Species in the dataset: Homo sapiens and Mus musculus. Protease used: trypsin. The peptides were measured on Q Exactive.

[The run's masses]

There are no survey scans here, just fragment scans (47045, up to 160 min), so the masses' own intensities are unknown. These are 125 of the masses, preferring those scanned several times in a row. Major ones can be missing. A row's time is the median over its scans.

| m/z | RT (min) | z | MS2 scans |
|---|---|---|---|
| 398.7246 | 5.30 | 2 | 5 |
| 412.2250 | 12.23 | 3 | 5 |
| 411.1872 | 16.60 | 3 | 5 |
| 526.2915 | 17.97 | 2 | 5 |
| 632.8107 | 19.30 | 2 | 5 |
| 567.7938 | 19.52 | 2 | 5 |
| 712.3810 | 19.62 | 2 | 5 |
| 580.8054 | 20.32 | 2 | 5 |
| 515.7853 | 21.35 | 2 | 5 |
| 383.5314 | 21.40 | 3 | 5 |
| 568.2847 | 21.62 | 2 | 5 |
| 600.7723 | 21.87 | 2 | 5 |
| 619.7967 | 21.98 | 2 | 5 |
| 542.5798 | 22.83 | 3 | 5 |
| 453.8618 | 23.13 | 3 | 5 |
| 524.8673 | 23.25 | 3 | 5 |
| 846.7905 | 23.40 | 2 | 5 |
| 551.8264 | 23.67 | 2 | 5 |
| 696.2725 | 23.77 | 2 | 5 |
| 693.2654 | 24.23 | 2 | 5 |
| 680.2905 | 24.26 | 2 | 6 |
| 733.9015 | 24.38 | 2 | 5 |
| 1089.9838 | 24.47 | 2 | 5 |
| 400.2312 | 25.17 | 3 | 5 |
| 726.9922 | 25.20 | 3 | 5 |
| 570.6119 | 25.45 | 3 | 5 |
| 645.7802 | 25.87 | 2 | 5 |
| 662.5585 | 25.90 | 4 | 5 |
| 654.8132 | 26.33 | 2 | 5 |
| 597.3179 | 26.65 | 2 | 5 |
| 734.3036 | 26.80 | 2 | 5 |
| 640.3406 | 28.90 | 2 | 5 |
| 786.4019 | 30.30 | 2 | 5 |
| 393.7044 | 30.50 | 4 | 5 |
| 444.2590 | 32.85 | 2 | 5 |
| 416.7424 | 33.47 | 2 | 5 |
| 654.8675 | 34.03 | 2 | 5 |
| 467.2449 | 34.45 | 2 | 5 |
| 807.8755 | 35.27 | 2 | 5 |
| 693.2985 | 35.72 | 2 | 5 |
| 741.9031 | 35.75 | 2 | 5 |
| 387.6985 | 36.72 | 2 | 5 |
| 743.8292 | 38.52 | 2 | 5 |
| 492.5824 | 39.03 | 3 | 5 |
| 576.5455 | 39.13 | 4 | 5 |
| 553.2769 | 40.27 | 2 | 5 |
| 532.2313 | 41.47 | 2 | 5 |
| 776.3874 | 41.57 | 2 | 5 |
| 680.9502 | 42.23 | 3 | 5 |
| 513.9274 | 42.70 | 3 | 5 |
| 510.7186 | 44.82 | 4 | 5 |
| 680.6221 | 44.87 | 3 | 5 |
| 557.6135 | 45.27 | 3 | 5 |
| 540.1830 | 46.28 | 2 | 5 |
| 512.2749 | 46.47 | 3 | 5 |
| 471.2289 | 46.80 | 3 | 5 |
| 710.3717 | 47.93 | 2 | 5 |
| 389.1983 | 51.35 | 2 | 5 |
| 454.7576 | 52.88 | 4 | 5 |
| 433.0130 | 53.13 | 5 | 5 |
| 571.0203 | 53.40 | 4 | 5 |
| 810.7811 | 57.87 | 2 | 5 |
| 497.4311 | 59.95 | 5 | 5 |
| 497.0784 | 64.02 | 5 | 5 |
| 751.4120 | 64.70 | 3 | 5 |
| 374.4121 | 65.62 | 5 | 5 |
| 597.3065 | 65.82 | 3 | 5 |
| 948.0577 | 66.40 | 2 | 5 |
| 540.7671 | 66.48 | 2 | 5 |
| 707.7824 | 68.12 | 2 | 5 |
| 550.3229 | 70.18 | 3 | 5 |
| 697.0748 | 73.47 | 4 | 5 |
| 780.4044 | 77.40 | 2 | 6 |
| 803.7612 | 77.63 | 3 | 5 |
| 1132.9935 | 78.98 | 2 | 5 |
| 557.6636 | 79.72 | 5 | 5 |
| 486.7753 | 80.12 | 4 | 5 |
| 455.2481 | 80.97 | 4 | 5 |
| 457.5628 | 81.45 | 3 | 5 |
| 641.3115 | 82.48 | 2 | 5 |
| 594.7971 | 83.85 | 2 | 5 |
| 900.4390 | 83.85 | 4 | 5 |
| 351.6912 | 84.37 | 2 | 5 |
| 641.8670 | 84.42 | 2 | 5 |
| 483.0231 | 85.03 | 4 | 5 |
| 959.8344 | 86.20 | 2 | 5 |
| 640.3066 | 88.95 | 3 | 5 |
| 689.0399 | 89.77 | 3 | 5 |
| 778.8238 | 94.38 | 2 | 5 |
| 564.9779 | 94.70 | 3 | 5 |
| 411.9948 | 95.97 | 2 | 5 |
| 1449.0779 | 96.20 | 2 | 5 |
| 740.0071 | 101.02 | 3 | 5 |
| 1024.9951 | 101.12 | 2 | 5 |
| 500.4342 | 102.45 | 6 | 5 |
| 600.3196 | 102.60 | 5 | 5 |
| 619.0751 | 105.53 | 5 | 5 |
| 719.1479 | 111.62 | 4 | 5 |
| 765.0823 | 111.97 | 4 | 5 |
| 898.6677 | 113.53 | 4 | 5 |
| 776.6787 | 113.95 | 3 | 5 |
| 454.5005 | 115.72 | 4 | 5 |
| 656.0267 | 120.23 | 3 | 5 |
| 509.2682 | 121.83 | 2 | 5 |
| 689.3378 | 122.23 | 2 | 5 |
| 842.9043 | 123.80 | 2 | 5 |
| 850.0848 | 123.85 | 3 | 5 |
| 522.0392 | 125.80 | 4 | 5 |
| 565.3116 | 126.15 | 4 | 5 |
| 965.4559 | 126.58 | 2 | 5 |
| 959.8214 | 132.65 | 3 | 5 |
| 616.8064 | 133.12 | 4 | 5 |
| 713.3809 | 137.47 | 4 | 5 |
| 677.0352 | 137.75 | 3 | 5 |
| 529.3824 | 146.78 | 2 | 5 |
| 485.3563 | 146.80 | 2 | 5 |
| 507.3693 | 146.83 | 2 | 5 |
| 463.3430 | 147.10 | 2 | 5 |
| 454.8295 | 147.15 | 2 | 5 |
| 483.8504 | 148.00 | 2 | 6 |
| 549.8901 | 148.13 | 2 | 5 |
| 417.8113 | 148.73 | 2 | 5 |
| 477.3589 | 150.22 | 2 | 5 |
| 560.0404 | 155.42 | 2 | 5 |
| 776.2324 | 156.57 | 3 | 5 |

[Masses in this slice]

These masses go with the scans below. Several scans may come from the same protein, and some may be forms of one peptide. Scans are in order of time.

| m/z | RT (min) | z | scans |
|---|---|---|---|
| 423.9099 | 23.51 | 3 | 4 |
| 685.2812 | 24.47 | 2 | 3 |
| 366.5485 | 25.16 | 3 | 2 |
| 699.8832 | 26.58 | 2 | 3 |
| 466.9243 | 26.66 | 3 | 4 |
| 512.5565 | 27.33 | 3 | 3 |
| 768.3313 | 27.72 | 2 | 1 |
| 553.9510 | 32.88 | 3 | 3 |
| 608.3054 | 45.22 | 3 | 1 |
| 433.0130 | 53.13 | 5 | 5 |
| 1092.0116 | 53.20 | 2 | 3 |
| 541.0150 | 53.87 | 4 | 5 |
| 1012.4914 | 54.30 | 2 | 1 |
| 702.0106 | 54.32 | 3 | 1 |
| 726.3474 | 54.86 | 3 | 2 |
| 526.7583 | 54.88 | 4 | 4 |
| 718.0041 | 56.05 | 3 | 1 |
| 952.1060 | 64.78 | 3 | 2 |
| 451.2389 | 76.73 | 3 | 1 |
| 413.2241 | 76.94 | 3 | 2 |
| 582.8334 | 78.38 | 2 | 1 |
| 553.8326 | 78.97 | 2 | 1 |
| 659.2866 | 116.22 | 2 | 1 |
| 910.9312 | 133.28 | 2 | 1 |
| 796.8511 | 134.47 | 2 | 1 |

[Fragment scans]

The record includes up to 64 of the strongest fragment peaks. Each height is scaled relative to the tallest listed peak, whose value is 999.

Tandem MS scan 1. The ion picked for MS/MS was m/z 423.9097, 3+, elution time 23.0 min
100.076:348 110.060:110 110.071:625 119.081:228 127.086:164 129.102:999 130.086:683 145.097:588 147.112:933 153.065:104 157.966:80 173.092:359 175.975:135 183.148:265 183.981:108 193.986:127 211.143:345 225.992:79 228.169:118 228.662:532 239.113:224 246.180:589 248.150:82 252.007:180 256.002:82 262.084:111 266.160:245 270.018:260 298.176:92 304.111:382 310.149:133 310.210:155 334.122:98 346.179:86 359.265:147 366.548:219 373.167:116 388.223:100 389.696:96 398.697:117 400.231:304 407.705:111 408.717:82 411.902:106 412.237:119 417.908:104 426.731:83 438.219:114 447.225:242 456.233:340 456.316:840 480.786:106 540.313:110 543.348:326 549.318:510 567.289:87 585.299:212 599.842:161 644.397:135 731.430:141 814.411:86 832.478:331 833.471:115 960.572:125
Fragment matches: 147.112 [y1 +K], 246.180 [y2 +V], 359.265 [y3 +I], 456.316 [y4 +P], 228.662 [y4++], 543.348 [y5 +S], 644.397 [y6 +T], 731.430 [y7 +S], 832.478 [y8 +T], 960.572 [y9 +K], 480.786 [y9++], 549.318 [y10++ +H], 366.548 [y10+++], 599.842 [y11++ +T], 400.231 [y11+++], 173.092 [b2 +AT], 310.149 [b3 +H], 814.411 [b8], 407.705 [b8++], 456.233 [b9++ +P], 129.102 [y1-H2O], 130.086 [y1-NH3], 228.169 [y2-H2O], 540.313 [y10-H2O++], 398.697 [b8-H2O++], 447.225 [b9-H2O++], 145.097 [a2], 417.908 [precursor-H2O+++], 183.148 [int. PI-CO], 211.143 [int. PI], 239.113 [int. TH], 266.160 [int. HK], 298.176 [int. SPI], 310.210 [int. PIV], 110.071 [imm. H]
Best hit: ATHKTSTSPIVK
Conf.: 99%
Lower-ranked matches: none close
Source protein: IgE L chain kappa (A0A0D5ZY64, Mus musculus)

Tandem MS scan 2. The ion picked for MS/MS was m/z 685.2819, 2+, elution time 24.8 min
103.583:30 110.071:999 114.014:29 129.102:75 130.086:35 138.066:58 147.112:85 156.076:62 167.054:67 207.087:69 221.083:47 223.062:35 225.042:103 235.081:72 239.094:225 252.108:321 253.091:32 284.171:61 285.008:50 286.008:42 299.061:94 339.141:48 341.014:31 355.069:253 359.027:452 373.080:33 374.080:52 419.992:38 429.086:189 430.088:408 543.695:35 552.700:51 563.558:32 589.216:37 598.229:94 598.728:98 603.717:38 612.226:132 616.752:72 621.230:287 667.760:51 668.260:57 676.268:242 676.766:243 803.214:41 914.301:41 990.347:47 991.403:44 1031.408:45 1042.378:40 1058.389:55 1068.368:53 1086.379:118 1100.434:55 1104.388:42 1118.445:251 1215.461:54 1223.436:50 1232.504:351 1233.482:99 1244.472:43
Fragment matches: 147.112 [y1 +K], 284.171 [y2 +H], 1031.408 [y8], 1118.445 [y9 +S], 1232.504 [y10 +N], 616.752 [y10++], 252.108 [b2 +HN], 339.141 [b3 +S], 914.301 [b7], 1086.379 [b9 +AT], 543.695 [b9++], 1223.436 [b10 +H], 612.226 [b10++], 129.102 [y1-H2O], 130.086 [y1-NH3], 1100.434 [y9-H2O], 1215.461 [y10-NH3], 235.081 [b2-NH3], 1068.368 [b9-H2O], 603.717 [b10-NH3++], 1058.389 [a9], 676.268 [precursor-H2O++], 676.766 [precursor-NH3++], 110.071 [imm. H]
Best hit: HNSYTC[+57.0215]EATHK, carrying a sodium ion in place of a proton (+21.982 Da) at an undetermined site
Conf.: 90%
Lower-ranked matches: none close
Source protein: IgE L chain kappa (A0A0D5ZY64, Mus musculus)

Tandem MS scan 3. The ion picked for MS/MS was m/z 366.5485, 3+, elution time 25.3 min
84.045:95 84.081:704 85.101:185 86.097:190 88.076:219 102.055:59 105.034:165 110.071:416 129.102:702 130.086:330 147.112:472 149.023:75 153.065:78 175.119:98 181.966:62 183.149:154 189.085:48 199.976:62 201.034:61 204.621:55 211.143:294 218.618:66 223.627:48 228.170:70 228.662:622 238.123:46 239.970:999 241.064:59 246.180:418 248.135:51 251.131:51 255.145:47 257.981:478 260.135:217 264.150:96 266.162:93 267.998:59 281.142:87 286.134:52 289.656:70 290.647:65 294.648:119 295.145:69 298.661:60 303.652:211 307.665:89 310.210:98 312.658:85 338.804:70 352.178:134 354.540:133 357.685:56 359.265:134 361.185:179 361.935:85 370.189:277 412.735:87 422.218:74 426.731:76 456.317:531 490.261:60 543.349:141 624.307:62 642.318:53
Compared with scan 1, the neutral mass is about 172.08 Da lighter. Shared peaks include scan 1's y1, y2, y3, y4, y4++ and y5. Shifted by that mass, divided by the ion's charge: that scan's b8 to 642.318 (b6 here), b9++ to 370.189 (b7++ here).
Fragment matches: 147.112 [y1 +K], 246.180 [y2 +V], 359.265 [y3 +I], 456.317 [y4 +P], 228.662 [y4++], 543.349 [y5 +S], 266.162 [b2 +HK], 642.318 [b6], 370.189 [b7++ +P], 426.731 [b8++ +I], 129.102 [y1-H2O], 130.086 [y1-NH3], 228.170 [y2-H2O], 218.618 [b4-H2O++], 624.307 [b6-H2O], 312.658 [b6-H2O++], 361.185 [b7-H2O++], 310.210 [int. PIV], 84.081 [imm. K-NH3], 86.097 [imm. L/I], 110.071 [imm. H]
Best hit: HKTSTSPIVK
Conf.: 99%
Lower-ranked matches: none close
Source protein: IgE L chain kappa (A0A0D5ZY64, Mus musculus)

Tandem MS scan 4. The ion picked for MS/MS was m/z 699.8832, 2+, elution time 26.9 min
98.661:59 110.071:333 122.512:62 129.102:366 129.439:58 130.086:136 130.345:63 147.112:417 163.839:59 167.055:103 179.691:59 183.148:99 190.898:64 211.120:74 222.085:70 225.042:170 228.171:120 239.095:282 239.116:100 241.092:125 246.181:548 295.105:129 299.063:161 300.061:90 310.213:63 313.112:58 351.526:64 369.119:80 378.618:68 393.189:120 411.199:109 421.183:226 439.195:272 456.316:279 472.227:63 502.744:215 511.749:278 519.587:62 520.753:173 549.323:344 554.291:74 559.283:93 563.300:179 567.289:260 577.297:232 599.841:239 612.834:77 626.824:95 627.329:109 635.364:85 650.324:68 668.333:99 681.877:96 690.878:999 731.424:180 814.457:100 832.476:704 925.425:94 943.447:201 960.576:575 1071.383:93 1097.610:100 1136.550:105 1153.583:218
Compared with scan 1, the neutral mass is about 129.04 Da heavier. Recurring here: that scan's y1, y2, y4, y7, y8, y9, y10++ and y11++. Moved by the same mass, divided by the ion's charge: that scan's b3 to 439.195 (b4 here), b8 to 943.447 (b9 here), b8++ to 472.227 (b9++ here), b9++ to 520.753 (b10++ here).
Fragment matches: 147.112 [y1 +K], 246.181 [y2 +V], 456.316 [y4 +PI], 731.424 [y7 +STS], 832.476 [y8 +T], 960.576 [y9 +K], 1097.610 [y10 +H], 549.323 [y10++], 599.841 [y11++ +T], 635.364 [y12++ +A], 439.195 [b4], 567.289 [b5 +K], 668.333 [b6 +T], 943.447 [b9 +STS], 472.227 [b9++], 520.753 [b10++ +P], 1153.583 [b11 +I], 577.297 [b11++], 626.824 [b12++ +V], 129.102 [y1-H2O], 130.086 [y1-NH3], 228.171 [y2-H2O], 814.457 [y8-H2O], 421.183 [b4-H2O], 650.324 [b6-H2O], 925.425 [b9-H2O], 511.749 [b10-H2O++], 1136.550 [b11-NH3], 411.199 [a4], 690.878 [precursor-H2O++], 211.120 [int. TH-CO], 239.116 [int. TH], 310.213 [int. PIV], 110.071 [imm. H], 627.329 [b12++ iso1]
Best hit: EATHKTSTSPIVK
Conf.: 99%
Lower-ranked matches: none close
Source protein: IgE L chain kappa (A0A0D5ZY64, Mus musculus)

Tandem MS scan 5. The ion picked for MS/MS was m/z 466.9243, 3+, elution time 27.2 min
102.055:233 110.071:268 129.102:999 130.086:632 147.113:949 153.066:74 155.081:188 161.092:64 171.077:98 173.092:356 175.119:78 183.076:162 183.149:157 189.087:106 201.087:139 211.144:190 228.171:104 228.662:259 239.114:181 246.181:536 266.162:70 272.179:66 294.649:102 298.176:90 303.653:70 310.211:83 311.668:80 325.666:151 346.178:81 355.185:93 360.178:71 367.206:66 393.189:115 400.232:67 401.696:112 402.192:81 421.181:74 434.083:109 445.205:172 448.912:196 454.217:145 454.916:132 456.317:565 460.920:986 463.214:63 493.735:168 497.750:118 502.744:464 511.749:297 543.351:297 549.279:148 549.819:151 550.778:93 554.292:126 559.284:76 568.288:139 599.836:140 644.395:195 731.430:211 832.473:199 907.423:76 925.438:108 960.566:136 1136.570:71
Same neutral mass as scan 4, at another charge and at about the same time. The peaks in common include that scan's y1, y2, y4, y7, y8, y9 and y11++.
Fragment matches: 147.113 [y1 +K], 246.181 [y2 +V], 456.317 [y4 +PI], 228.662 [y4++], 543.351 [y5 +S], 272.179 [y5++], 644.395 [y6 +T], 731.430 [y7 +S], 832.473 [y8 +T], 960.566 [y9 +K], 599.836 [y11++ +TH], 400.232 [y11+++], 201.087 [b2 +EA], 129.102 [y1-H2O], 130.086 [y1-NH3], 228.171 [y2-H2O], 183.076 [b2-H2O], 421.181 [b4-H2O], 549.279 [b5-H2O], 325.666 [b6-H2O++], 925.438 [b9-H2O], 463.214 [b9-H2O++], 511.749 [b10-H2O++], 1136.570 [b11-NH3], 568.288 [b11-H2O++], 102.055 [a1], 173.092 [a2], 460.920 [precursor-H2O+++], 161.092 [int. TS-CO], 171.077 [int. TS-H2O], 183.149 [int. PI-CO], 189.087 [int. TS], 211.144 [int. PI], 239.114 [int. TH], 266.162 [int. HK], 298.176 [int. SPI], 310.211 [int. PIV], 367.206 [int. THK], 110.071 [imm. H]
Best hit: EATHKTSTSPIVK
Conf.: 99%
Lower-ranked matches: none close
Source protein: IgE L chain kappa (A0A0D5ZY64, Mus musculus)

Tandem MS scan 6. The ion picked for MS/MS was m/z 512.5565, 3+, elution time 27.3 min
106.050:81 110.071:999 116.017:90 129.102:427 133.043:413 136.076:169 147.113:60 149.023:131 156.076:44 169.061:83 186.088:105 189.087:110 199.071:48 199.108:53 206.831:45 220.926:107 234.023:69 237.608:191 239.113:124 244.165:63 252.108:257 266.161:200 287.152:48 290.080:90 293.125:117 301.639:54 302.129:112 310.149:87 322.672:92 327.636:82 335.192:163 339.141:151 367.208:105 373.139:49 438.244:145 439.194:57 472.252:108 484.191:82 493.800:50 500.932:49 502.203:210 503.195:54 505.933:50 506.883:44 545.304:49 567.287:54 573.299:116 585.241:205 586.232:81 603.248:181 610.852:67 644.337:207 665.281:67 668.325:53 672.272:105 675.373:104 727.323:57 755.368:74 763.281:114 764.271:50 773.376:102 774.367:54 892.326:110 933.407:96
Fragment matches: 106.050 [y1 +S], 335.192 [y3 +KT], 472.252 [y4 +H], 573.299 [y5 +T], 287.152 [y5++], 644.337 [y6 +A], 322.672 [y6++], 773.376 [y7 +E], 933.407 [y8 +C[+57.0215]], 252.108 [b2 +HN], 339.141 [b3 +S], 502.203 [b4 +Y], 603.248 [b5 +T], 302.129 [b5++], 763.281 [b6 +C[+57.0215]], 892.326 [b7 +E], 665.281 [b11++], 189.087 [y2-H2O], 755.368 [y7-H2O], 484.191 [b4-H2O], 585.241 [b5-H2O], 586.232 [b5-NH3], 293.125 [b5-H2O++], 373.139 [b6-H2O++], 506.883 [precursor-NH3+++], 239.113 [int. TH], 266.161 [int. HK], 290.080 [int. C[+57.0215]E], 310.149 [int. ATH], 367.208 [int. THK], 438.244 [int. ATHK], 439.194 [int. EATH], 110.071 [imm. H], 133.043 [imm. C(cam)], 136.076 [imm. Y]
Best hit: HNSYTC[+57.0215]EATHKTS
Conf.: 99%
Lower-ranked matches: none close
Source protein: IgE L chain kappa (A0A0D5ZY64, Mus musculus)

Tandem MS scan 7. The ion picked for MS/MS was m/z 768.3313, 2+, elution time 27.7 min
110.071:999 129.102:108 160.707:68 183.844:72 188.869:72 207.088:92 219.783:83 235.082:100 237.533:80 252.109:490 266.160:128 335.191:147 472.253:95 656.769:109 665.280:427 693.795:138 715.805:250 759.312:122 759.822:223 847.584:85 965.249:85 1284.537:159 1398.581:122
The same neutral mass as scan 6, at another charge and at about the same time. Shared peaks include that scan's b2, b11++, y3 and y4.
Fragment matches: 335.191 [y3 +KTS], 472.253 [y4 +H], 1284.537 [y11], 1398.581 [y12 +N], 252.109 [b2 +HN], 665.280 [b11++], 715.805 [b12++ +T], 235.082 [b2-NH3], 656.769 [b11-NH3++], 759.312 [precursor-H2O++], 759.822 [precursor-NH3++], 266.160 [int. HK], 110.071 [imm. H]
Best hit: HNSYTC[+57.0215]EATHKTS
Conf.: 99%
Lower-ranked matches: none close
Source protein: IgE L chain kappa (A0A0D5ZY64, Mus musculus)

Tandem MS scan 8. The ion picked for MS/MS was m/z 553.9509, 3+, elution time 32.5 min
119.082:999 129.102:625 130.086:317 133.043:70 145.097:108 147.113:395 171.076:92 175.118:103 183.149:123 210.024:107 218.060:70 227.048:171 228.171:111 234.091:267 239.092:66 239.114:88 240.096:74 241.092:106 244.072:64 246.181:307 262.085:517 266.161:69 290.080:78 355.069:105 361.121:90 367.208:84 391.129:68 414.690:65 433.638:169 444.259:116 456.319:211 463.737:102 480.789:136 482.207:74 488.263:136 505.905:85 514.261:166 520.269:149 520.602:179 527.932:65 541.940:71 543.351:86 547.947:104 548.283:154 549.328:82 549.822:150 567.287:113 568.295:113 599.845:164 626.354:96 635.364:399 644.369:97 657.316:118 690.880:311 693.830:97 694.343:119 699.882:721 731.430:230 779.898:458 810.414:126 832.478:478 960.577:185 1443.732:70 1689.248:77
Relative to scan 4, this peptide measures about 261.08 Da heavier. The peaks in common include scan 4's y2, y4, y7, y8, y9, y10++, y11++ and y12++.
Fragment matches: 147.113 [y1 +K], 246.181 [y2 +V], 456.319 [y4 +PI], 543.351 [y5 +S], 731.430 [y7 +ST], 832.478 [y8 +T], 960.577 [y9 +K], 480.789 [y9++], 549.328 [y10++ +H], 599.845 [y11++ +T], 635.364 [y12++ +A], 699.882 [y13++ +E], 779.898 [y14++ +C[+57.0215]], 520.269 [y14+++], 262.085 [b2 +TC[+57.0215]], 391.129 [b3 +E], 414.690 [b7++], 129.102 [y1-H2O], 130.086 [y1-NH3], 228.171 [y2-H2O], 626.354 [y12-H2O++], 690.880 [y13-H2O++], 244.072 [b2-H2O], 234.091 [a2], 547.947 [precursor-H2O+++], 548.283 [precursor-NH3+++], 239.114 [int. TH], 266.161 [int. HK], 290.080 [int. C[+57.0215]E], 361.121 [int. C[+57.0215]EA], 367.208 [int. THK], 133.043 [imm. C(cam)], 520.602 [y14+++ iso1]
Best hit: TC[+57.0215]EATHKTSTSPIVK
Conf.: 99%
Lower-ranked matches: none close
Source protein: IgE L chain kappa (A0A0D5ZY64, Mus musculus)

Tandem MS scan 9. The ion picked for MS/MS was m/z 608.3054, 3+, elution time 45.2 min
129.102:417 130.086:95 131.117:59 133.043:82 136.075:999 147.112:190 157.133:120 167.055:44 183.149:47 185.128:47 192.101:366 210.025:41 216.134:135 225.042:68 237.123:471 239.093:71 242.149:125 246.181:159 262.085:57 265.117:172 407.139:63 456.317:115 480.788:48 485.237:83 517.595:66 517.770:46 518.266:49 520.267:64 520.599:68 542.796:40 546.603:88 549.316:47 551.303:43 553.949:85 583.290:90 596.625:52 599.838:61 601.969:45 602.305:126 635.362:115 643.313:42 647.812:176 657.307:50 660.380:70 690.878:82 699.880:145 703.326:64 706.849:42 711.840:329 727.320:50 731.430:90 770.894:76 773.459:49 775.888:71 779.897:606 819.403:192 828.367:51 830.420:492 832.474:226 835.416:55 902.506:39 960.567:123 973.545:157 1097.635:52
Relative to scan 8, the neutral mass is about 163.06 Da heavier. The peaks in common include that scan's y9, y9++, y10++, y11++, y12++, y13++, y14++ and y14+++.
Fragment matches: 147.112 [y1 +K], 246.181 [y2 +V], 456.317 [y4 +PI], 731.430 [y7 +STS], 832.474 [y8 +T], 960.567 [y9 +K], 480.788 [y9++], 1097.635 [y10 +H], 549.316 [y10++], 599.838 [y11++ +T], 635.362 [y12++ +A], 699.880 [y13++ +E], 779.897 [y14++ +C[+57.0215]], 520.267 [y14+++], 830.420 [y15++ +T], 553.949 [y15+++], 265.117 [b2 +YT], 129.102 [y1-H2O], 130.086 [y1-NH3], 690.878 [y13-H2O++], 770.894 [y14-H2O++], 407.139 [b3-H2O], 237.123 [a2], 602.305 [precursor-H2O+++], 262.085 [int. TC[+57.0215]], 133.043 [imm. C(cam)], 136.075 [imm. Y], 520.599 [y14+++ iso1]
Best hit: YTC[+57.0215]EATHKTSTSPIVK
Conf.: 99%
Lower-ranked matches: none close
Source protein: IgE L chain kappa (A0A0D5ZY64, Mus musculus)

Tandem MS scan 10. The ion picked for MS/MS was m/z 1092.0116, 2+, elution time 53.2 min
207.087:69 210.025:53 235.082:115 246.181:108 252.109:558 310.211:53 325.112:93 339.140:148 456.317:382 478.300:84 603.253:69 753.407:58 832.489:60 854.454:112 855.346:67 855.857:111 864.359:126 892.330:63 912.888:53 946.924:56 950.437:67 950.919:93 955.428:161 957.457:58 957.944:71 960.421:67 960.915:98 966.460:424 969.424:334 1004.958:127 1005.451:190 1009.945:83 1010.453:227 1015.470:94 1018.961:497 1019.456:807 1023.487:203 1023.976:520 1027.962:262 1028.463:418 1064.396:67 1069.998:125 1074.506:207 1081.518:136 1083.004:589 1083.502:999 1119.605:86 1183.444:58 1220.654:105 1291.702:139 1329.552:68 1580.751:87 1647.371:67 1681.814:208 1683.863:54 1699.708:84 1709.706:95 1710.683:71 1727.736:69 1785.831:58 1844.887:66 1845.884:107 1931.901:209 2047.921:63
Fragment matches: none made
Best hit: no peptide assigned

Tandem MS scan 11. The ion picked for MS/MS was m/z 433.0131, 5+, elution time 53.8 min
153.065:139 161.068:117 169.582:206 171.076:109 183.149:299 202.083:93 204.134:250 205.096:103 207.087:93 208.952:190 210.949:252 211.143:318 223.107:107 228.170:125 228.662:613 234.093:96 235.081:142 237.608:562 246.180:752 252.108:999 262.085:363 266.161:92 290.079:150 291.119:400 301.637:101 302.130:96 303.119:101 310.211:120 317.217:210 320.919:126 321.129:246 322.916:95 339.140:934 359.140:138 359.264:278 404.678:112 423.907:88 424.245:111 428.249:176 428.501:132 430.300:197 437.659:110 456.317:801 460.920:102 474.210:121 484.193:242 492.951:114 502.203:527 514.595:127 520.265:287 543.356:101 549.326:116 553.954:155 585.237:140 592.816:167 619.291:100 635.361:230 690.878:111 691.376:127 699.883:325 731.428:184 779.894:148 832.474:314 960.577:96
Relative to scan 9, this peptide measures about 338.13 Da heavier. Recurring here: that scan's y7, y8, y9, y12++, y13++, y14++, y14+++ and y15+++.
Fragment matches: 246.180 [y2 +VK], 359.264 [y3 +I], 456.317 [y4 +P], 228.662 [y4++], 731.428 [y7 +STS], 832.474 [y8 +T], 960.577 [y9 +K], 635.361 [y12++ +ATH], 423.907 [y12+++], 699.883 [y13++ +E], 779.894 [y14++ +C[+57.0215]], 520.265 [y14+++], 553.954 [y15+++ +T], 252.108 [b2 +HN], 339.140 [b3 +S], 502.203 [b4 +Y], 302.130 [b5++ +T], 228.170 [y2-H2O], 690.878 [y13-H2O++], 235.081 [b2-NH3], 321.129 [b3-H2O], 161.068 [b3-H2O++], 484.193 [b4-H2O], 585.237 [b5-H2O], 437.659 [b7-H2O++], 474.210 [a4], 183.149 [int. PI-CO], 202.083 [int. NS], 211.143 [int. PI], 262.085 [int. TC[+57.0215]], 266.161 [int. HK], 290.079 [int. C[+57.0215]E], 310.211 [int. PIV], 424.245 [y12+++ iso1], 691.376 [y13-H2O++ iso1]
Best hit: HNSYTC[+57.0215]EATHKTSTSPIVK
Conf.: 99%
Lower-ranked matches: none close
Source protein: IgE L chain kappa (A0A0D5ZY64, Mus musculus)

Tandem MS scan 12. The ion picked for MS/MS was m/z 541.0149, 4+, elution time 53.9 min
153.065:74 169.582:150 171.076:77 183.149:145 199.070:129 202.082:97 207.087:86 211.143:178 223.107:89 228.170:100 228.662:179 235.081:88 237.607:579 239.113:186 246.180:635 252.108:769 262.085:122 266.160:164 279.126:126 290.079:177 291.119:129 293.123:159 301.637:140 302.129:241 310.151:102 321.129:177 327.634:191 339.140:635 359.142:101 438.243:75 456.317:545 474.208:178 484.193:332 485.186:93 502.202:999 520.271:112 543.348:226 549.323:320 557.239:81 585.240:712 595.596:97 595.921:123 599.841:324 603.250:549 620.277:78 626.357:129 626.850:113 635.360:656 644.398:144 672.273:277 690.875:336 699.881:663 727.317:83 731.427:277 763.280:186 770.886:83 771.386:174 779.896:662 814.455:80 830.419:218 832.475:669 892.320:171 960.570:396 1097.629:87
The same neutral mass as scan 11, at another charge and at about the same time. Shared peaks include that scan's y4++, y7, y8, y9, y12++, y13++, y14++ and y14+++.
Fragment matches: 246.180 [y2 +VK], 456.317 [y4 +PI], 228.662 [y4++], 543.348 [y5 +S], 644.398 [y6 +T], 731.427 [y7 +S], 832.475 [y8 +T], 960.570 [y9 +K], 1097.629 [y10 +H], 549.323 [y10++], 599.841 [y11++ +T], 635.360 [y12++ +A], 699.881 [y13++ +E], 779.896 [y14++ +C[+57.0215]], 520.271 [y14+++], 830.419 [y15++ +T], 252.108 [b2 +HN], 339.140 [b3 +S], 502.202 [b4 +Y], 603.250 [b5 +T], 302.129 [b5++], 763.280 [b6 +C[+57.0215]], 892.320 [b7 +E], 228.170 [y2-H2O], 626.357 [y12-H2O++], 626.850 [y12-NH3++], 690.875 [y13-H2O++], 770.886 [y14-H2O++], 771.386 [y14-NH3++], 235.081 [b2-NH3], 321.129 [b3-H2O], 484.193 [b4-H2O], 585.240 [b5-H2O], 293.123 [b5-H2O++], 474.208 [a4], 183.149 [int. PI-CO], 202.082 [int. NS], 211.143 [int. PI], 239.113 [int. TH], 262.085 [int. TC[+57.0215]], 266.160 [int. HK], 290.079 [int. C[+57.0215]E], 310.151 [int. ATH], 438.243 [int. ATHK]
Best hit: HNSYTC[+57.0215]EATHKTSTSPIVK
Conf.: 99%
Lower-ranked matches: none close
Source protein: IgE L chain kappa (A0A0D5ZY64, Mus musculus)

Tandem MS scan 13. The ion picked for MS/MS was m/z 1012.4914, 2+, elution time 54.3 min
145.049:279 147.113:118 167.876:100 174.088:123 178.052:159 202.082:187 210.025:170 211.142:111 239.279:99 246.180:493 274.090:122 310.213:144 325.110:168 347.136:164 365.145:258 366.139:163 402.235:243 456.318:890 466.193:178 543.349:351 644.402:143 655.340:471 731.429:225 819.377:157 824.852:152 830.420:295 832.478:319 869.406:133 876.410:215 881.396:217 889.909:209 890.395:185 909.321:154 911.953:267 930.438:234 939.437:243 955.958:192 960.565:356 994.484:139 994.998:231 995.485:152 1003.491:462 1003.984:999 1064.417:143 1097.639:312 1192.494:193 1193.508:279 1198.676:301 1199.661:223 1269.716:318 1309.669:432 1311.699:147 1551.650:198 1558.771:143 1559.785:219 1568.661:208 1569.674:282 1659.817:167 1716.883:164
Relative to scan 11, the neutral mass is about 137.06 Da lighter. Shared peaks include that scan's y2, y4, y7, y8 and y9. Moved by the same mass: scan 11's b3 to 202.082 (b2 here), b4 to 365.145 (b3 here).
Fragment matches: 147.113 [y1 +K], 246.180 [y2 +V], 456.318 [y4 +PI], 543.349 [y5 +S], 644.402 [y6 +T], 731.429 [y7 +S], 832.478 [y8 +T], 960.565 [y9 +K], 1097.639 [y10 +H], 1198.676 [y11 +T], 1269.716 [y12 +A], 830.420 [y15++ +TC[+57.0215]E], 911.953 [y16++ +Y], 202.082 [b2 +NS], 365.145 [b3 +Y], 466.193 [b4 +T], 1064.417 [b9], 1192.494 [b10 +K], 1568.661 [b14], 889.909 [b16++ +PI], 939.437 [b17++ +V], 347.136 [b3-H2O], 1551.650 [b14-NH3], 824.852 [b15-NH3++], 881.396 [b16-NH3++], 930.438 [b17-H2O++], 174.088 [a2], 1003.491 [precursor-H2O++], 1003.984 [precursor-NH3++], 211.142 [int. PI], 310.213 [int. PIV], 1569.674 [b14 iso1]
Best hit: NSYTC[+57.0215]EATHKTSTSPIVK
Conf.: 99%
Lower-ranked matches: none close
Source protein: IgE L chain kappa (A0A0D5ZY64, Mus musculus)

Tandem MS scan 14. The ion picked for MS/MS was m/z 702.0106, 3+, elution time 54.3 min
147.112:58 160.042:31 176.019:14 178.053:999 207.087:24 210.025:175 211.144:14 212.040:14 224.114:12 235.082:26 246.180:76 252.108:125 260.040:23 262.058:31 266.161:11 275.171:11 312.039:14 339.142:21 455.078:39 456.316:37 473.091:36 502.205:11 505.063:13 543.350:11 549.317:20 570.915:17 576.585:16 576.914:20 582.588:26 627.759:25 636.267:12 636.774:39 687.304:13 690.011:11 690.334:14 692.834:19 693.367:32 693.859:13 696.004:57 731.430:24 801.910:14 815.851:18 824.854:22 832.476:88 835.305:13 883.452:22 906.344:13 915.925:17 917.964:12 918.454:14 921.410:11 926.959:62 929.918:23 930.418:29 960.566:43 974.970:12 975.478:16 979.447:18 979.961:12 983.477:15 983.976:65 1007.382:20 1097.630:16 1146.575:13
Compared with scan 11, this peptide measures about 57.02 Da lighter. Shared peaks include that scan's b2, b3, b4, y2, y4, y7, y8 and y9.
Fragment matches: 147.112 [y1 +K], 246.180 [y2 +V], 456.316 [y4 +PI], 543.350 [y5 +S], 731.430 [y7 +ST], 832.476 [y8 +T], 960.566 [y9 +K], 1097.630 [y10 +H], 549.317 [y10++], 801.910 [y15++], 883.452 [y16++ +Y], 926.959 [y17++ +S], 983.976 [y18++ +N], 252.108 [b2 +HN], 339.142 [b3 +S], 502.205 [b4 +Y], 835.305 [b7 +TCE], 906.344 [b8 +A], 1007.382 [b9 +T], 636.774 [b11++ +HK], 687.304 [b12++ +T], 824.854 [b15++ +STS], 929.918 [b17++ +PI], 979.447 [b18++ +V], 917.964 [y17-H2O++], 918.454 [y17-NH3++], 974.970 [y18-H2O++], 975.478 [y18-NH3++], 235.082 [b2-NH3], 627.759 [b11-H2O++], 815.851 [b15-H2O++], 921.410 [b17-NH3++], 224.114 [a2], 696.004 [precursor-H2O+++], 930.418 [b17++ iso1]
Best hit: HNSYTCEATHKTSTSPIVK
Conf.: 99%
Lower-ranked matches: none close
Source protein: IgE L chain kappa (A0A0D5ZY64, Mus musculus)

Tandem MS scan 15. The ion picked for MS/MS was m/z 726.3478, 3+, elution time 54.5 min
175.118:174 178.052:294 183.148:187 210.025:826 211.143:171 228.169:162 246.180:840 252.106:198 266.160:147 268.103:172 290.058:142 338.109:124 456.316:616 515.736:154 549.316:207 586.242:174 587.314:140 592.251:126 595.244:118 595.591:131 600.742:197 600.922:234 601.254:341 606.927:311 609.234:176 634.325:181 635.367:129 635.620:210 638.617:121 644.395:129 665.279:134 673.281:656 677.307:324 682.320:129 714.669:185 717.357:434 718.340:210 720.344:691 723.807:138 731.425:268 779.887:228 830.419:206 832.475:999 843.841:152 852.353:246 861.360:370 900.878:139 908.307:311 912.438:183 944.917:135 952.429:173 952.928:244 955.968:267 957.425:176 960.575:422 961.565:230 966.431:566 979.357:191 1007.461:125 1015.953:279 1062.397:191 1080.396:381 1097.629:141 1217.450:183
Relative to scan 12, this peptide measures about 15.99 Da heavier. Shared peaks include scan 12's y7, y8, y9, y10, y10++, y12++, y14++ and y15++. Moved by the same mass: that scan's b2 to 268.103, b7 to 908.307.
Fragment matches: 246.180 [y2 +VK], 456.316 [y4 +PI], 644.395 [y6 +TS], 731.425 [y7 +S], 832.475 [y8 +T], 960.575 [y9 +K], 1097.629 [y10 +H], 549.316 [y10++], 635.367 [y12++ +AT], 779.887 [y14++ +C[+57.0215]E], 830.419 [y15++ +T], 268.103 [b2 +H[+15.9949]N], 908.307 [b7], 979.357 [b8 +A], 1080.396 [b9 +T], 1217.450 [b10 +H], 609.234 [b10++], 673.281 [b11++ +K], 723.807 [b12++ +T], 861.360 [b15++ +STS], 966.431 [b17++ +PI], 1015.953 [b18++ +V], 228.169 [y2-H2O], 338.109 [b3-NH3], 1062.397 [b9-H2O], 852.353 [b15-H2O++], 900.878 [b16-H2O++], 957.425 [b17-H2O++], 1007.461 [b18-NH3++], 720.344 [precursor-H2O+++], 183.148 [int. PI-CO], 211.143 [int. PI], 266.160 [int. HK]
Best hit: H[+15.9949]NSYTC[+57.0215]EATHKTSTSPIVK
Conf.: 70%
Lower-ranked matches: none close
Source protein: IgE L chain kappa (A0A0D5ZY64, Mus musculus), if the peptide is right

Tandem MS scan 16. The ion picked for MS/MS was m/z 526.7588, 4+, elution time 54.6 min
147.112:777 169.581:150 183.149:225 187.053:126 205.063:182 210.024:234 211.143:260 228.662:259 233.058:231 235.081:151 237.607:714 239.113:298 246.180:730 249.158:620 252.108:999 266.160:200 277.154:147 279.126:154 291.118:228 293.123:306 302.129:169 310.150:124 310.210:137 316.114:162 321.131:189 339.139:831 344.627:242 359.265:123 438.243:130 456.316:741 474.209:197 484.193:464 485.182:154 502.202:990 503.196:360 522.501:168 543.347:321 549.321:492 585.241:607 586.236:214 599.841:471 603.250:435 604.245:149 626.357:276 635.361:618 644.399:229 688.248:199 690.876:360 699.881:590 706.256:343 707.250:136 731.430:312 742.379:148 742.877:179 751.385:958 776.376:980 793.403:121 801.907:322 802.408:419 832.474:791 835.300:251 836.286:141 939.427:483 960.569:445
Same neutral mass as scan 14, at another charge and at about the same time. The peaks in common include that scan's y2, y4, y5, y7, y8, y9, y10++ and y15++.
Fragment matches: 147.112 [y1 +K], 246.180 [y2 +V], 359.265 [y3 +I], 456.316 [y4 +P], 228.662 [y4++], 543.347 [y5 +S], 644.399 [y6 +T], 731.430 [y7 +S], 832.474 [y8 +T], 960.569 [y9 +K], 549.321 [y10++ +H], 599.841 [y11++ +T], 635.361 [y12++ +A], 699.881 [y13++ +E], 751.385 [y14++ +C], 801.907 [y15++ +T], 252.108 [b2 +HN], 339.139 [b3 +S], 502.202 [b4 +Y], 603.250 [b5 +T], 302.129 [b5++], 706.256 [b6 +C], 835.300 [b7 +E], 626.357 [y12-H2O++], 690.876 [y13-H2O++], 742.379 [y14-H2O++], 742.877 [y14-NH3++], 793.403 [y15-NH3++], 235.081 [b2-NH3], 321.131 [b3-H2O], 484.193 [b4-H2O], 585.241 [b5-H2O], 293.123 [b5-H2O++], 688.248 [b6-H2O], 344.627 [b6-H2O++], 474.209 [a4], 522.501 [precursor-NH3++++], 183.149 [int. PI-CO], 187.053 [int. TC-H2O], 205.063 [int. TC], 211.143 [int. PI], 233.058 [int. CE], 239.113 [int. TH], 266.160 [int. HK], 310.150 [int. ATH], 310.210 [int. PIV], 438.243 [int. ATHK], 802.408 [y15++ iso1]
Best hit: HNSYTCEATHKTSTSPIVK
Conf.: 99%
Lower-ranked matches: none close
Source protein: IgE L chain kappa (A0A0D5ZY64, Mus musculus)

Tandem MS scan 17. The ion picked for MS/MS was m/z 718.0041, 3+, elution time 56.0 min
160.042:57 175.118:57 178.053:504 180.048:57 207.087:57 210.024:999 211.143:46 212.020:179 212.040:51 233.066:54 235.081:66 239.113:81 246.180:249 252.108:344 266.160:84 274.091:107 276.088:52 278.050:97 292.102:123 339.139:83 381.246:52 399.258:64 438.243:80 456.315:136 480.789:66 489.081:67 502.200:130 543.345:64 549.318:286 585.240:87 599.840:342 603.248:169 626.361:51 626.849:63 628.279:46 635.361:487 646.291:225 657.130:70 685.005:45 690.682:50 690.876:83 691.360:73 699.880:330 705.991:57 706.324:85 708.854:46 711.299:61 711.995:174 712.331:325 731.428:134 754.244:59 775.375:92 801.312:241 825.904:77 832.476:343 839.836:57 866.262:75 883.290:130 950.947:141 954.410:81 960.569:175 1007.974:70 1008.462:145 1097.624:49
Against scan 11, this peptide measures about 9.04 Da lighter. Recurring here: scan 11's b4, y2, y4, y7, y8, y9, y12++ and y13++. Shifted by that mass, divided by the ion's charge: scan 11's y14++ to 775.375.
Fragment matches: 246.180 [y2 +VK], 456.315 [y4 +PI], 543.345 [y5 +S], 731.428 [y7 +ST], 832.476 [y8 +T], 960.569 [y9 +K], 480.789 [y9++], 1097.624 [y10 +H], 549.318 [y10++], 599.840 [y11++ +T], 635.361 [y12++ +A], 699.880 [y13++ +E], 775.375 [y14++ +C[+47.9847]], 825.904 [y15++ +T], 950.947 [y17++ +SY], 1007.974 [y18++ +N], 252.108 [b2 +HN], 339.139 [b3 +S], 502.200 [b4 +Y], 603.248 [b5 +T], 754.244 [b6 +C[+47.9847]], 883.290 [b7 +E], 711.299 [b12++], 626.361 [y12-H2O++], 626.849 [y12-NH3++], 690.876 [y13-H2O++], 691.360 [y13-NH3++], 235.081 [b2-NH3], 585.240 [b5-H2O], 866.262 [b7-NH3], 839.836 [b15-H2O++], 711.995 [precursor-H2O+++], 712.331 [precursor-NH3+++], 211.143 [int. PI], 239.113 [int. TH], 266.160 [int. HK], 438.243 [int. ATHK]
Best hit: HNSYTC[+47.9847]EATHKTSTSPIVK
Conf.: 90%
Lower-ranked matches: none close
Source protein: IgE L chain kappa (A0A0D5ZY64, Mus musculus)

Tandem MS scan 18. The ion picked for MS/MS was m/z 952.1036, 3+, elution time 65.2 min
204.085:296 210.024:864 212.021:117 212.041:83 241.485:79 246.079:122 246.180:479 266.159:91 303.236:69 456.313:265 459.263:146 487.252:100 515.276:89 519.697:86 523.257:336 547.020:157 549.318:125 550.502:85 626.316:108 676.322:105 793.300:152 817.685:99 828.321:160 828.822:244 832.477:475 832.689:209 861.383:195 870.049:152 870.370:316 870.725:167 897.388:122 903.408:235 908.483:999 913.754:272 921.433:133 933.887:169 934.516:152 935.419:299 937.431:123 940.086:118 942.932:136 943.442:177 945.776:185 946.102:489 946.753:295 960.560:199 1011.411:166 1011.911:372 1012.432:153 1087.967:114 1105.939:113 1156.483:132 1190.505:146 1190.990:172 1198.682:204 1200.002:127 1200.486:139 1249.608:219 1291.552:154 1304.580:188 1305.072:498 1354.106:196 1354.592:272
Compared with scan 12, this peptide measures about 693.26 Da heavier. The peaks in common include scan 12's y2, y4, y8, y9 and y10++.
Fragment matches: 246.180 [y2 +VK], 456.313 [y4 +PI], 832.477 [y8], 960.560 [y9 +K], 549.318 [y10++ +H], 1198.682 [y11 +T], 913.754 [y23+++], 793.300 [b12++], 828.822 [b13++ +A], 1011.911 [b16++ +THK], 1105.939 [b18++ +TS], 1156.483 [b19++ +T], 1200.002 [b20++ +S], 1305.072 [b22++ +PI], 1354.592 [b23++ +V], 1190.990 [b20-H2O++], 946.102 [precursor-H2O+++]
Best hit: DEYERHN[+0.9840]SYTC[+57.0215]EATHKTSTSPIVK
Conf.: 75%
Lower-ranked matches: none close
Source protein: IgE L chain kappa (A0A0D5ZY64, Mus musculus), if the peptide is right

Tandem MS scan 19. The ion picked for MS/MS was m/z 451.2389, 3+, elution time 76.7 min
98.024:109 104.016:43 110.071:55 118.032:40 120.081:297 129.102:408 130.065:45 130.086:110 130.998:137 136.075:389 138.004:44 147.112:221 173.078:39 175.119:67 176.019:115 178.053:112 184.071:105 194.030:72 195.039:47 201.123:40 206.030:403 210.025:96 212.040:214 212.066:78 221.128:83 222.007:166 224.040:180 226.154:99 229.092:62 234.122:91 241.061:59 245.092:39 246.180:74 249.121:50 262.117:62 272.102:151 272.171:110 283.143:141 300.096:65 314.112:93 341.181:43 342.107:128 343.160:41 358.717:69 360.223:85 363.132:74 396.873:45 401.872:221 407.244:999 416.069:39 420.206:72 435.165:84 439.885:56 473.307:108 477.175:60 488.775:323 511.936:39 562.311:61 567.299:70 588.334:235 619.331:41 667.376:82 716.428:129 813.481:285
Fragment matches: 147.112 [y1 +K], 246.180 [y2 +V], 360.223 [y3 +N], 473.307 [y4 +I], 588.334 [y5 +D], 716.428 [y6 +K], 358.717 [y6++], 813.481 [y7 +P], 407.244 [y7++], 488.775 [y8++ +Y], 562.311 [y9++ +F], 619.331 [y10++ +N], 229.092 [b2 +NN], 129.102 [y1-H2O], 130.086 [y1-NH3], 212.066 [b2-NH3], 226.154 [int. PK], 234.122 [int. NF-CO], 262.117 [int. NF], 341.181 [int. PKD], 343.160 [int. DIN], 667.376 [int. PKDINV], 120.081 [imm. F], 136.075 [imm. Y]
Best hit: NNFYPKDINVK
Conf.: 99%
Lower-ranked matches: none close
Source protein: IgE L chain kappa (A0A0D5ZY64, Mus musculus)

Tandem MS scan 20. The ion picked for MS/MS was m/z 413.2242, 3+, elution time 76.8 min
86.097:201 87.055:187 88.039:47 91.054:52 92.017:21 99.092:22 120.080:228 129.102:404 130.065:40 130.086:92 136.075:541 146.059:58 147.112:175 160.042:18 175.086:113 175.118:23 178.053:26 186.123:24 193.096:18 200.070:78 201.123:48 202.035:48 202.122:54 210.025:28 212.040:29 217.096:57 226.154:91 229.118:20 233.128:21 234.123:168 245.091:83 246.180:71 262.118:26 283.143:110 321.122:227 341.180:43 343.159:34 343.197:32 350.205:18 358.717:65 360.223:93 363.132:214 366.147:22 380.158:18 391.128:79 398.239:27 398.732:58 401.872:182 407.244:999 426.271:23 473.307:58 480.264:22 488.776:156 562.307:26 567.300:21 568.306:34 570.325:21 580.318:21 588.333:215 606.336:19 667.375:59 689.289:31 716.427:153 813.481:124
Compared with scan 19, the neutral mass is about 114.04 Da lighter. Recurring here: scan 19's y4, y5, y6, y6++, y7, y7++, y8++ and y9++.
Fragment matches: 147.112 [y1 +K], 246.180 [y2 +V], 360.223 [y3 +N], 473.307 [y4 +I], 588.333 [y5 +D], 716.427 [y6 +K], 358.717 [y6++], 813.481 [y7 +P], 407.244 [y7++], 488.776 [y8++ +Y], 562.307 [y9++ +F], 262.118 [b2 +NF], 129.102 [y1-H2O], 130.086 [y1-NH3], 343.197 [y3-NH3], 570.325 [y5-H2O], 350.205 [y6-NH3++], 398.239 [y7-H2O++], 398.732 [y7-NH3++], 480.264 [y8-NH3++], 245.091 [b2-NH3], 87.055 [a1], 234.123 [a2], 201.123 [int. DI-CO], 226.154 [int. PK], 229.118 [int. DI], 341.180 [int. PKD], 343.159 [int. DIN], 568.306 [int. PKDIN], 667.375 [int. PKDINV], 86.097 [imm. L/I], 88.039 [imm. D], 120.080 [imm. F], 136.075 [imm. Y]
Best hit: NFYPKDINVK
Conf.: 99%
Lower-ranked matches: none close
Source protein: IgE L chain kappa (A0A0D5ZY64, Mus musculus)

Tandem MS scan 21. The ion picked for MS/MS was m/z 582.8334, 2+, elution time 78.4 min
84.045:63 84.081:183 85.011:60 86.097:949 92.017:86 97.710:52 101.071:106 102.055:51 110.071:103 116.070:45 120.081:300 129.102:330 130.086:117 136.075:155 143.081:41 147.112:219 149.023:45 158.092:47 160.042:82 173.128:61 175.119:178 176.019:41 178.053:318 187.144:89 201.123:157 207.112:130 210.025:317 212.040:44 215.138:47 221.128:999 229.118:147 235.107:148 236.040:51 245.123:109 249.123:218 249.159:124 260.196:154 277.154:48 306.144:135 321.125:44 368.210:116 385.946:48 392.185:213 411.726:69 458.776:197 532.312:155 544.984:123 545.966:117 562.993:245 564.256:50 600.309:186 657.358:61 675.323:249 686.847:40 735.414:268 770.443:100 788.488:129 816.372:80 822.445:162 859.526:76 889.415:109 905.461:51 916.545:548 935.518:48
Fragment matches: 147.112 [y1 +K], 260.196 [y2 +L], 788.488 [y7], 859.526 [y8 +A], 916.545 [y9 +G], 458.776 [y9++], 532.312 [y10++ +F], 249.123 [b2 +TF], 306.144 [b3 +G], 129.102 [y1-H2O], 130.086 [y1-NH3], 221.128 [a2], 84.045 [imm. E-H2O], 84.081 [imm. K-NH3], 86.097 [imm. L/I], 102.055 [imm. E], 120.081 [imm. F]
Best hit: TFGAGTKLELK
Conf.: 90%
Lower-ranked matches: TFGAGTKLEIK 10%
Mass alone cannot separate the I and L versions.
Source protein: IgE L chain kappa (A0A0D5ZY64, Mus musculus) (or a close relative)

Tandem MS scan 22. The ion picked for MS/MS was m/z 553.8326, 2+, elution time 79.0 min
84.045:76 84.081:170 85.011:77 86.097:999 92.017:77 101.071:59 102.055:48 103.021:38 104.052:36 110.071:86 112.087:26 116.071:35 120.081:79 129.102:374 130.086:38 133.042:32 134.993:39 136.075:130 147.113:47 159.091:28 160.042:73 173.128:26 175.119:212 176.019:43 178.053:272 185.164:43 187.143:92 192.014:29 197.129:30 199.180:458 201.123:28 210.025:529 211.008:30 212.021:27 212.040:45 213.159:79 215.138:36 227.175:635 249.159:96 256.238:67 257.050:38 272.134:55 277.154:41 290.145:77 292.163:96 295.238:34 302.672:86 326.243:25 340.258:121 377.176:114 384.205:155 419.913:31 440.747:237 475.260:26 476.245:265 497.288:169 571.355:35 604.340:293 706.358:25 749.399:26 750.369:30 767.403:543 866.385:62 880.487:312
Fragment matches: 175.119 [y1 +R], 290.145 [y2 +N[+0.9840]], 377.176 [y3 +S], 476.245 [y4 +V], 604.340 [y5 +K], 302.672 [y5++], 767.403 [y6 +Y], 384.205 [y6++], 880.487 [y7 +I], 440.747 [y7++], 497.288 [y8++ +L], 227.175 [b2 +LL], 340.258 [b3 +I], 272.134 [y2-H2O], 749.399 [y6-H2O], 750.369 [y6-NH3], 199.180 [a2], 249.159 [int. IY-CO], 277.154 [int. IY], 292.163 [int. YK], 84.081 [imm. K-NH3], 86.097 [imm. L/I], 112.087 [imm. R-NH3], 136.075 [imm. Y]
Best hit: LLIYKVSN[+0.9840]R
Conf.: 98%
Lower-ranked matches: none close
Source protein: IgE L chain kappa (A0A0D5ZY64, Mus musculus) (or a close relative)

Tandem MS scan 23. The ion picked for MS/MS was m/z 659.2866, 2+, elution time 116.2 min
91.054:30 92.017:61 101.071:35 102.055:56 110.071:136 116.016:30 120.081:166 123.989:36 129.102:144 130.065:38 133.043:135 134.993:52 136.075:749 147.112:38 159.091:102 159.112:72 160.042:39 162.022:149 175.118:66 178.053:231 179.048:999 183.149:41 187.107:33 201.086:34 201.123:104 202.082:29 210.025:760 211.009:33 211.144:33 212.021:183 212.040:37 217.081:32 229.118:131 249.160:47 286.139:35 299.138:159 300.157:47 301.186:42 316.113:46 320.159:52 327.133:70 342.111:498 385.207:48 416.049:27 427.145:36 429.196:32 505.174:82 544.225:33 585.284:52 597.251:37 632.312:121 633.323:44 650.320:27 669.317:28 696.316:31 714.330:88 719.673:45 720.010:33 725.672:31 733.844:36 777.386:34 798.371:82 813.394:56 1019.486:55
Fragment matches: 179.048 [y1 +C[+57.0215]], 342.111 [y2 +Y], 505.174 [y3 +Y], 229.118 [b2 +VE], 300.157 [b3 +A], 429.196 [b4 +E], 544.225 [b5 +D], 714.330 [b7 +LG], 813.394 [b8 +V], 696.316 [b7-H2O], 201.123 [a2], 201.086 [int. EA], 286.139 [int. DLG], 299.138 [int. YY-CO], 316.113 [int. AED], 320.159 [int. GVY], 327.133 [int. YY], 385.207 [int. DLGV], 102.055 [imm. E], 133.043 [imm. C(cam)], 136.075 [imm. Y]
Best hit: VEAEDLGVYYC[+57.0215]
Conf.: 99%
Lower-ranked matches: none close
Source protein: IgE L chain kappa (A0A0D5ZY64, Mus musculus)

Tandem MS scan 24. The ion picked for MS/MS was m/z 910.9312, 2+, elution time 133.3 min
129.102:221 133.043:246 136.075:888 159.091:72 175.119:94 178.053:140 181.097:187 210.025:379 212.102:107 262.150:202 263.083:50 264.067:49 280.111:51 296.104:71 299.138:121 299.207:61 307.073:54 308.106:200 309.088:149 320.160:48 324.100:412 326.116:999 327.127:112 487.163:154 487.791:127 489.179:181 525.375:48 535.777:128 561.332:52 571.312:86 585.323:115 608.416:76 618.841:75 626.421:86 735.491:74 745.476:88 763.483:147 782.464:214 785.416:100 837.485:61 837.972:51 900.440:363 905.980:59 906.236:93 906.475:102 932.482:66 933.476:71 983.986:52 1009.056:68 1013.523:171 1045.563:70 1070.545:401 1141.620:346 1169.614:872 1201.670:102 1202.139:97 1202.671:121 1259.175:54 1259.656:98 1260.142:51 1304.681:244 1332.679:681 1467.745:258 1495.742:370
Fragment matches: 326.116 [y2 +C[+57.0215]F], 489.179 [y3 +Y], 785.416 [b7], 900.440 [b8 +D], 1013.523 [b9 +L], 1070.545 [b10 +G], 535.777 [b10++], 1169.614 [b11 +V], 1332.679 [b12 +Y], 1495.742 [b13 +Y], 308.106 [y2-H2O], 1141.620 [a11], 1304.681 [a12], 1467.745 [a13], 296.104 [int. YC[+57.0215]-CO], 320.160 [int. GVY], 324.100 [int. YC[+57.0215]], 487.163 [int. YYC[+57.0215]], 133.043 [imm. C(cam)], 136.075 [imm. Y]
Best hit: ISRVEAEDLGVYYC[+57.0215]F
Conf.: 99%
Lower-ranked matches: none close
Source protein: IgE L chain kappa (A0A0D5ZY64, Mus musculus)

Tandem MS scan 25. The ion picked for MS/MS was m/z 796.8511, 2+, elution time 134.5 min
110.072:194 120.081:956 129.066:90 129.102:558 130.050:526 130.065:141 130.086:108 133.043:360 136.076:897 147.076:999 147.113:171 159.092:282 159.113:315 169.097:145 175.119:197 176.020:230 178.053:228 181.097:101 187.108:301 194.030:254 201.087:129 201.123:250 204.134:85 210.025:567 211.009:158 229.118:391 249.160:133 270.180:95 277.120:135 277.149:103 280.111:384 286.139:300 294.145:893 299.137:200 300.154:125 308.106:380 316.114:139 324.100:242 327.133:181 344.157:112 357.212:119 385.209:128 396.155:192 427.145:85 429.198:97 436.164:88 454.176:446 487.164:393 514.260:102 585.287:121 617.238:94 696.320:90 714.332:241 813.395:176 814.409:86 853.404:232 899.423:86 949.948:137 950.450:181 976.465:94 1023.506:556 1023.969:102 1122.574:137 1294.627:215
Relative to scan 23, this peptide measures about 275.13 Da heavier. Recurring here: that scan's b2, b3, b4, b7 and b8. Moved by the same mass: that scan's y1 to 454.176 (y3 here), y2 to 617.238 (y4 here).
Fragment matches: 147.076 [y1 +Q], 294.145 [y2 +F], 454.176 [y3 +C[+57.0215]], 617.238 [y4 +Y], 229.118 [b2 +VE], 300.154 [b3 +A], 429.198 [b4 +E], 714.332 [b7 +DLG], 813.395 [b8 +V], 976.465 [b9 +Y], 129.066 [y1-H2O], 130.050 [y1-NH3], 277.120 [y2-NH3], 436.164 [y3-H2O], 696.320 [b7-H2O], 201.123 [a2], 270.180 [int. LGV], 286.139 [int. DLG], 316.114 [int. AED], 385.209 [int. DLGV], 487.164 [int. YYC[+57.0215]], 120.081 [imm. F], 133.043 [imm. C(cam)], 136.076 [imm. Y]
Best hit: VEAEDLGVYYC[+57.0215]FQ
Conf.: 99%
Lower-ranked matches: none close
Source protein: IgE L chain kappa (A0A0D5ZY64, Mus musculus)

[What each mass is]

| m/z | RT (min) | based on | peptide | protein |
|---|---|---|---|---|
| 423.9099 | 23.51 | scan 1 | ATHKTSTSPIVK | IgE L chain kappa (A0A0D5ZY64) |
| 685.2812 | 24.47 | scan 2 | HNSYTC[+57.0215]EATHK with a sodium ion in place of a proton (+21.982 Da) (unlocalised) | IgE L chain kappa (A0A0D5ZY64) |
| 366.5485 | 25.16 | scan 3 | HKTSTSPIVK | IgE L chain kappa (A0A0D5ZY64) |
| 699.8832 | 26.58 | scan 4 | EATHKTSTSPIVK | IgE L chain kappa (A0A0D5ZY64) |
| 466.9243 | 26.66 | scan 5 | EATHKTSTSPIVK | IgE L chain kappa (A0A0D5ZY64) |
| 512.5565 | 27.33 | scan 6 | HNSYTC[+57.0215]EATHKTS | IgE L chain kappa (A0A0D5ZY64) |
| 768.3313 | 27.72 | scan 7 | HNSYTC[+57.0215]EATHKTS | IgE L chain kappa (A0A0D5ZY64) |
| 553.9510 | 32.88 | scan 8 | TC[+57.0215]EATHKTSTSPIVK | IgE L chain kappa (A0A0D5ZY64) |
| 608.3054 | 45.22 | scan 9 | YTC[+57.0215]EATHKTSTSPIVK | IgE L chain kappa (A0A0D5ZY64) |
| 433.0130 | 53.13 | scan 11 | HNSYTC[+57.0215]EATHKTSTSPIVK | IgE L chain kappa (A0A0D5ZY64) |
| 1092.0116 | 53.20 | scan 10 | unknown | - |
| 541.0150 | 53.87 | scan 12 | HNSYTC[+57.0215]EATHKTSTSPIVK | IgE L chain kappa (A0A0D5ZY64) |
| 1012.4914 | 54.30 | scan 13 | NSYTC[+57.0215]EATHKTSTSPIVK | IgE L chain kappa (A0A0D5ZY64) |
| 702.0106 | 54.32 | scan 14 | HNSYTCEATHKTSTSPIVK | IgE L chain kappa (A0A0D5ZY64) |
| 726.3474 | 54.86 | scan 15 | H[+15.9949]NSYTC[+57.0215]EATHKTSTSPIVK (uncertain) | IgE L chain kappa (A0A0D5ZY64), if the peptide is right |
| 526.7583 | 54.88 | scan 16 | HNSYTCEATHKTSTSPIVK | IgE L chain kappa (A0A0D5ZY64) |
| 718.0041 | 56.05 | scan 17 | HNSYTC[+47.9847]EATHKTSTSPIVK | IgE L chain kappa (A0A0D5ZY64) |
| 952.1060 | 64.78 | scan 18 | DEYERHN[+0.9840]SYTC[+57.0215]EATHKTSTSPIVK (uncertain) | IgE L chain kappa (A0A0D5ZY64), if the peptide is right |
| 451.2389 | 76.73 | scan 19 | NNFYPKDINVK | IgE L chain kappa (A0A0D5ZY64) |
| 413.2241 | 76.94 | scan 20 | NFYPKDINVK | IgE L chain kappa (A0A0D5ZY64) |
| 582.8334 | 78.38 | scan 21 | TFGAGTKLELK | IgE L chain kappa (A0A0D5ZY64) (or a close relative) |
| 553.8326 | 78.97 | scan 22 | LLIYKVSN[+0.9840]R | IgE L chain kappa (A0A0D5ZY64) (or a close relative) |
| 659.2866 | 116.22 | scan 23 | VEAEDLGVYYC[+57.0215] | IgE L chain kappa (A0A0D5ZY64) |
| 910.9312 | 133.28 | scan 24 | ISRVEAEDLGVYYC[+57.0215]F | IgE L chain kappa (A0A0D5ZY64) |
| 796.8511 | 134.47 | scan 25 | VEAEDLGVYYC[+57.0215]FQ | IgE L chain kappa (A0A0D5ZY64) |

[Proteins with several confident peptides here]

- Scans 1, 2, 3, 4, 5, 6, 7, 8, 9, 11, 12, 13, 14, 16, 17, 19, 20, 21, 22, 23, 24 and 25: 16 peptides of IgE L chain kappa (A0A0D5ZY64, Mus musculus). These scans cover residues 70-78, 99-114, 121-131, 161-171 and 213-231 of its 238 residues. 2 of the peptides could also come from a close relative. Scans 15 and 18 may belong here too.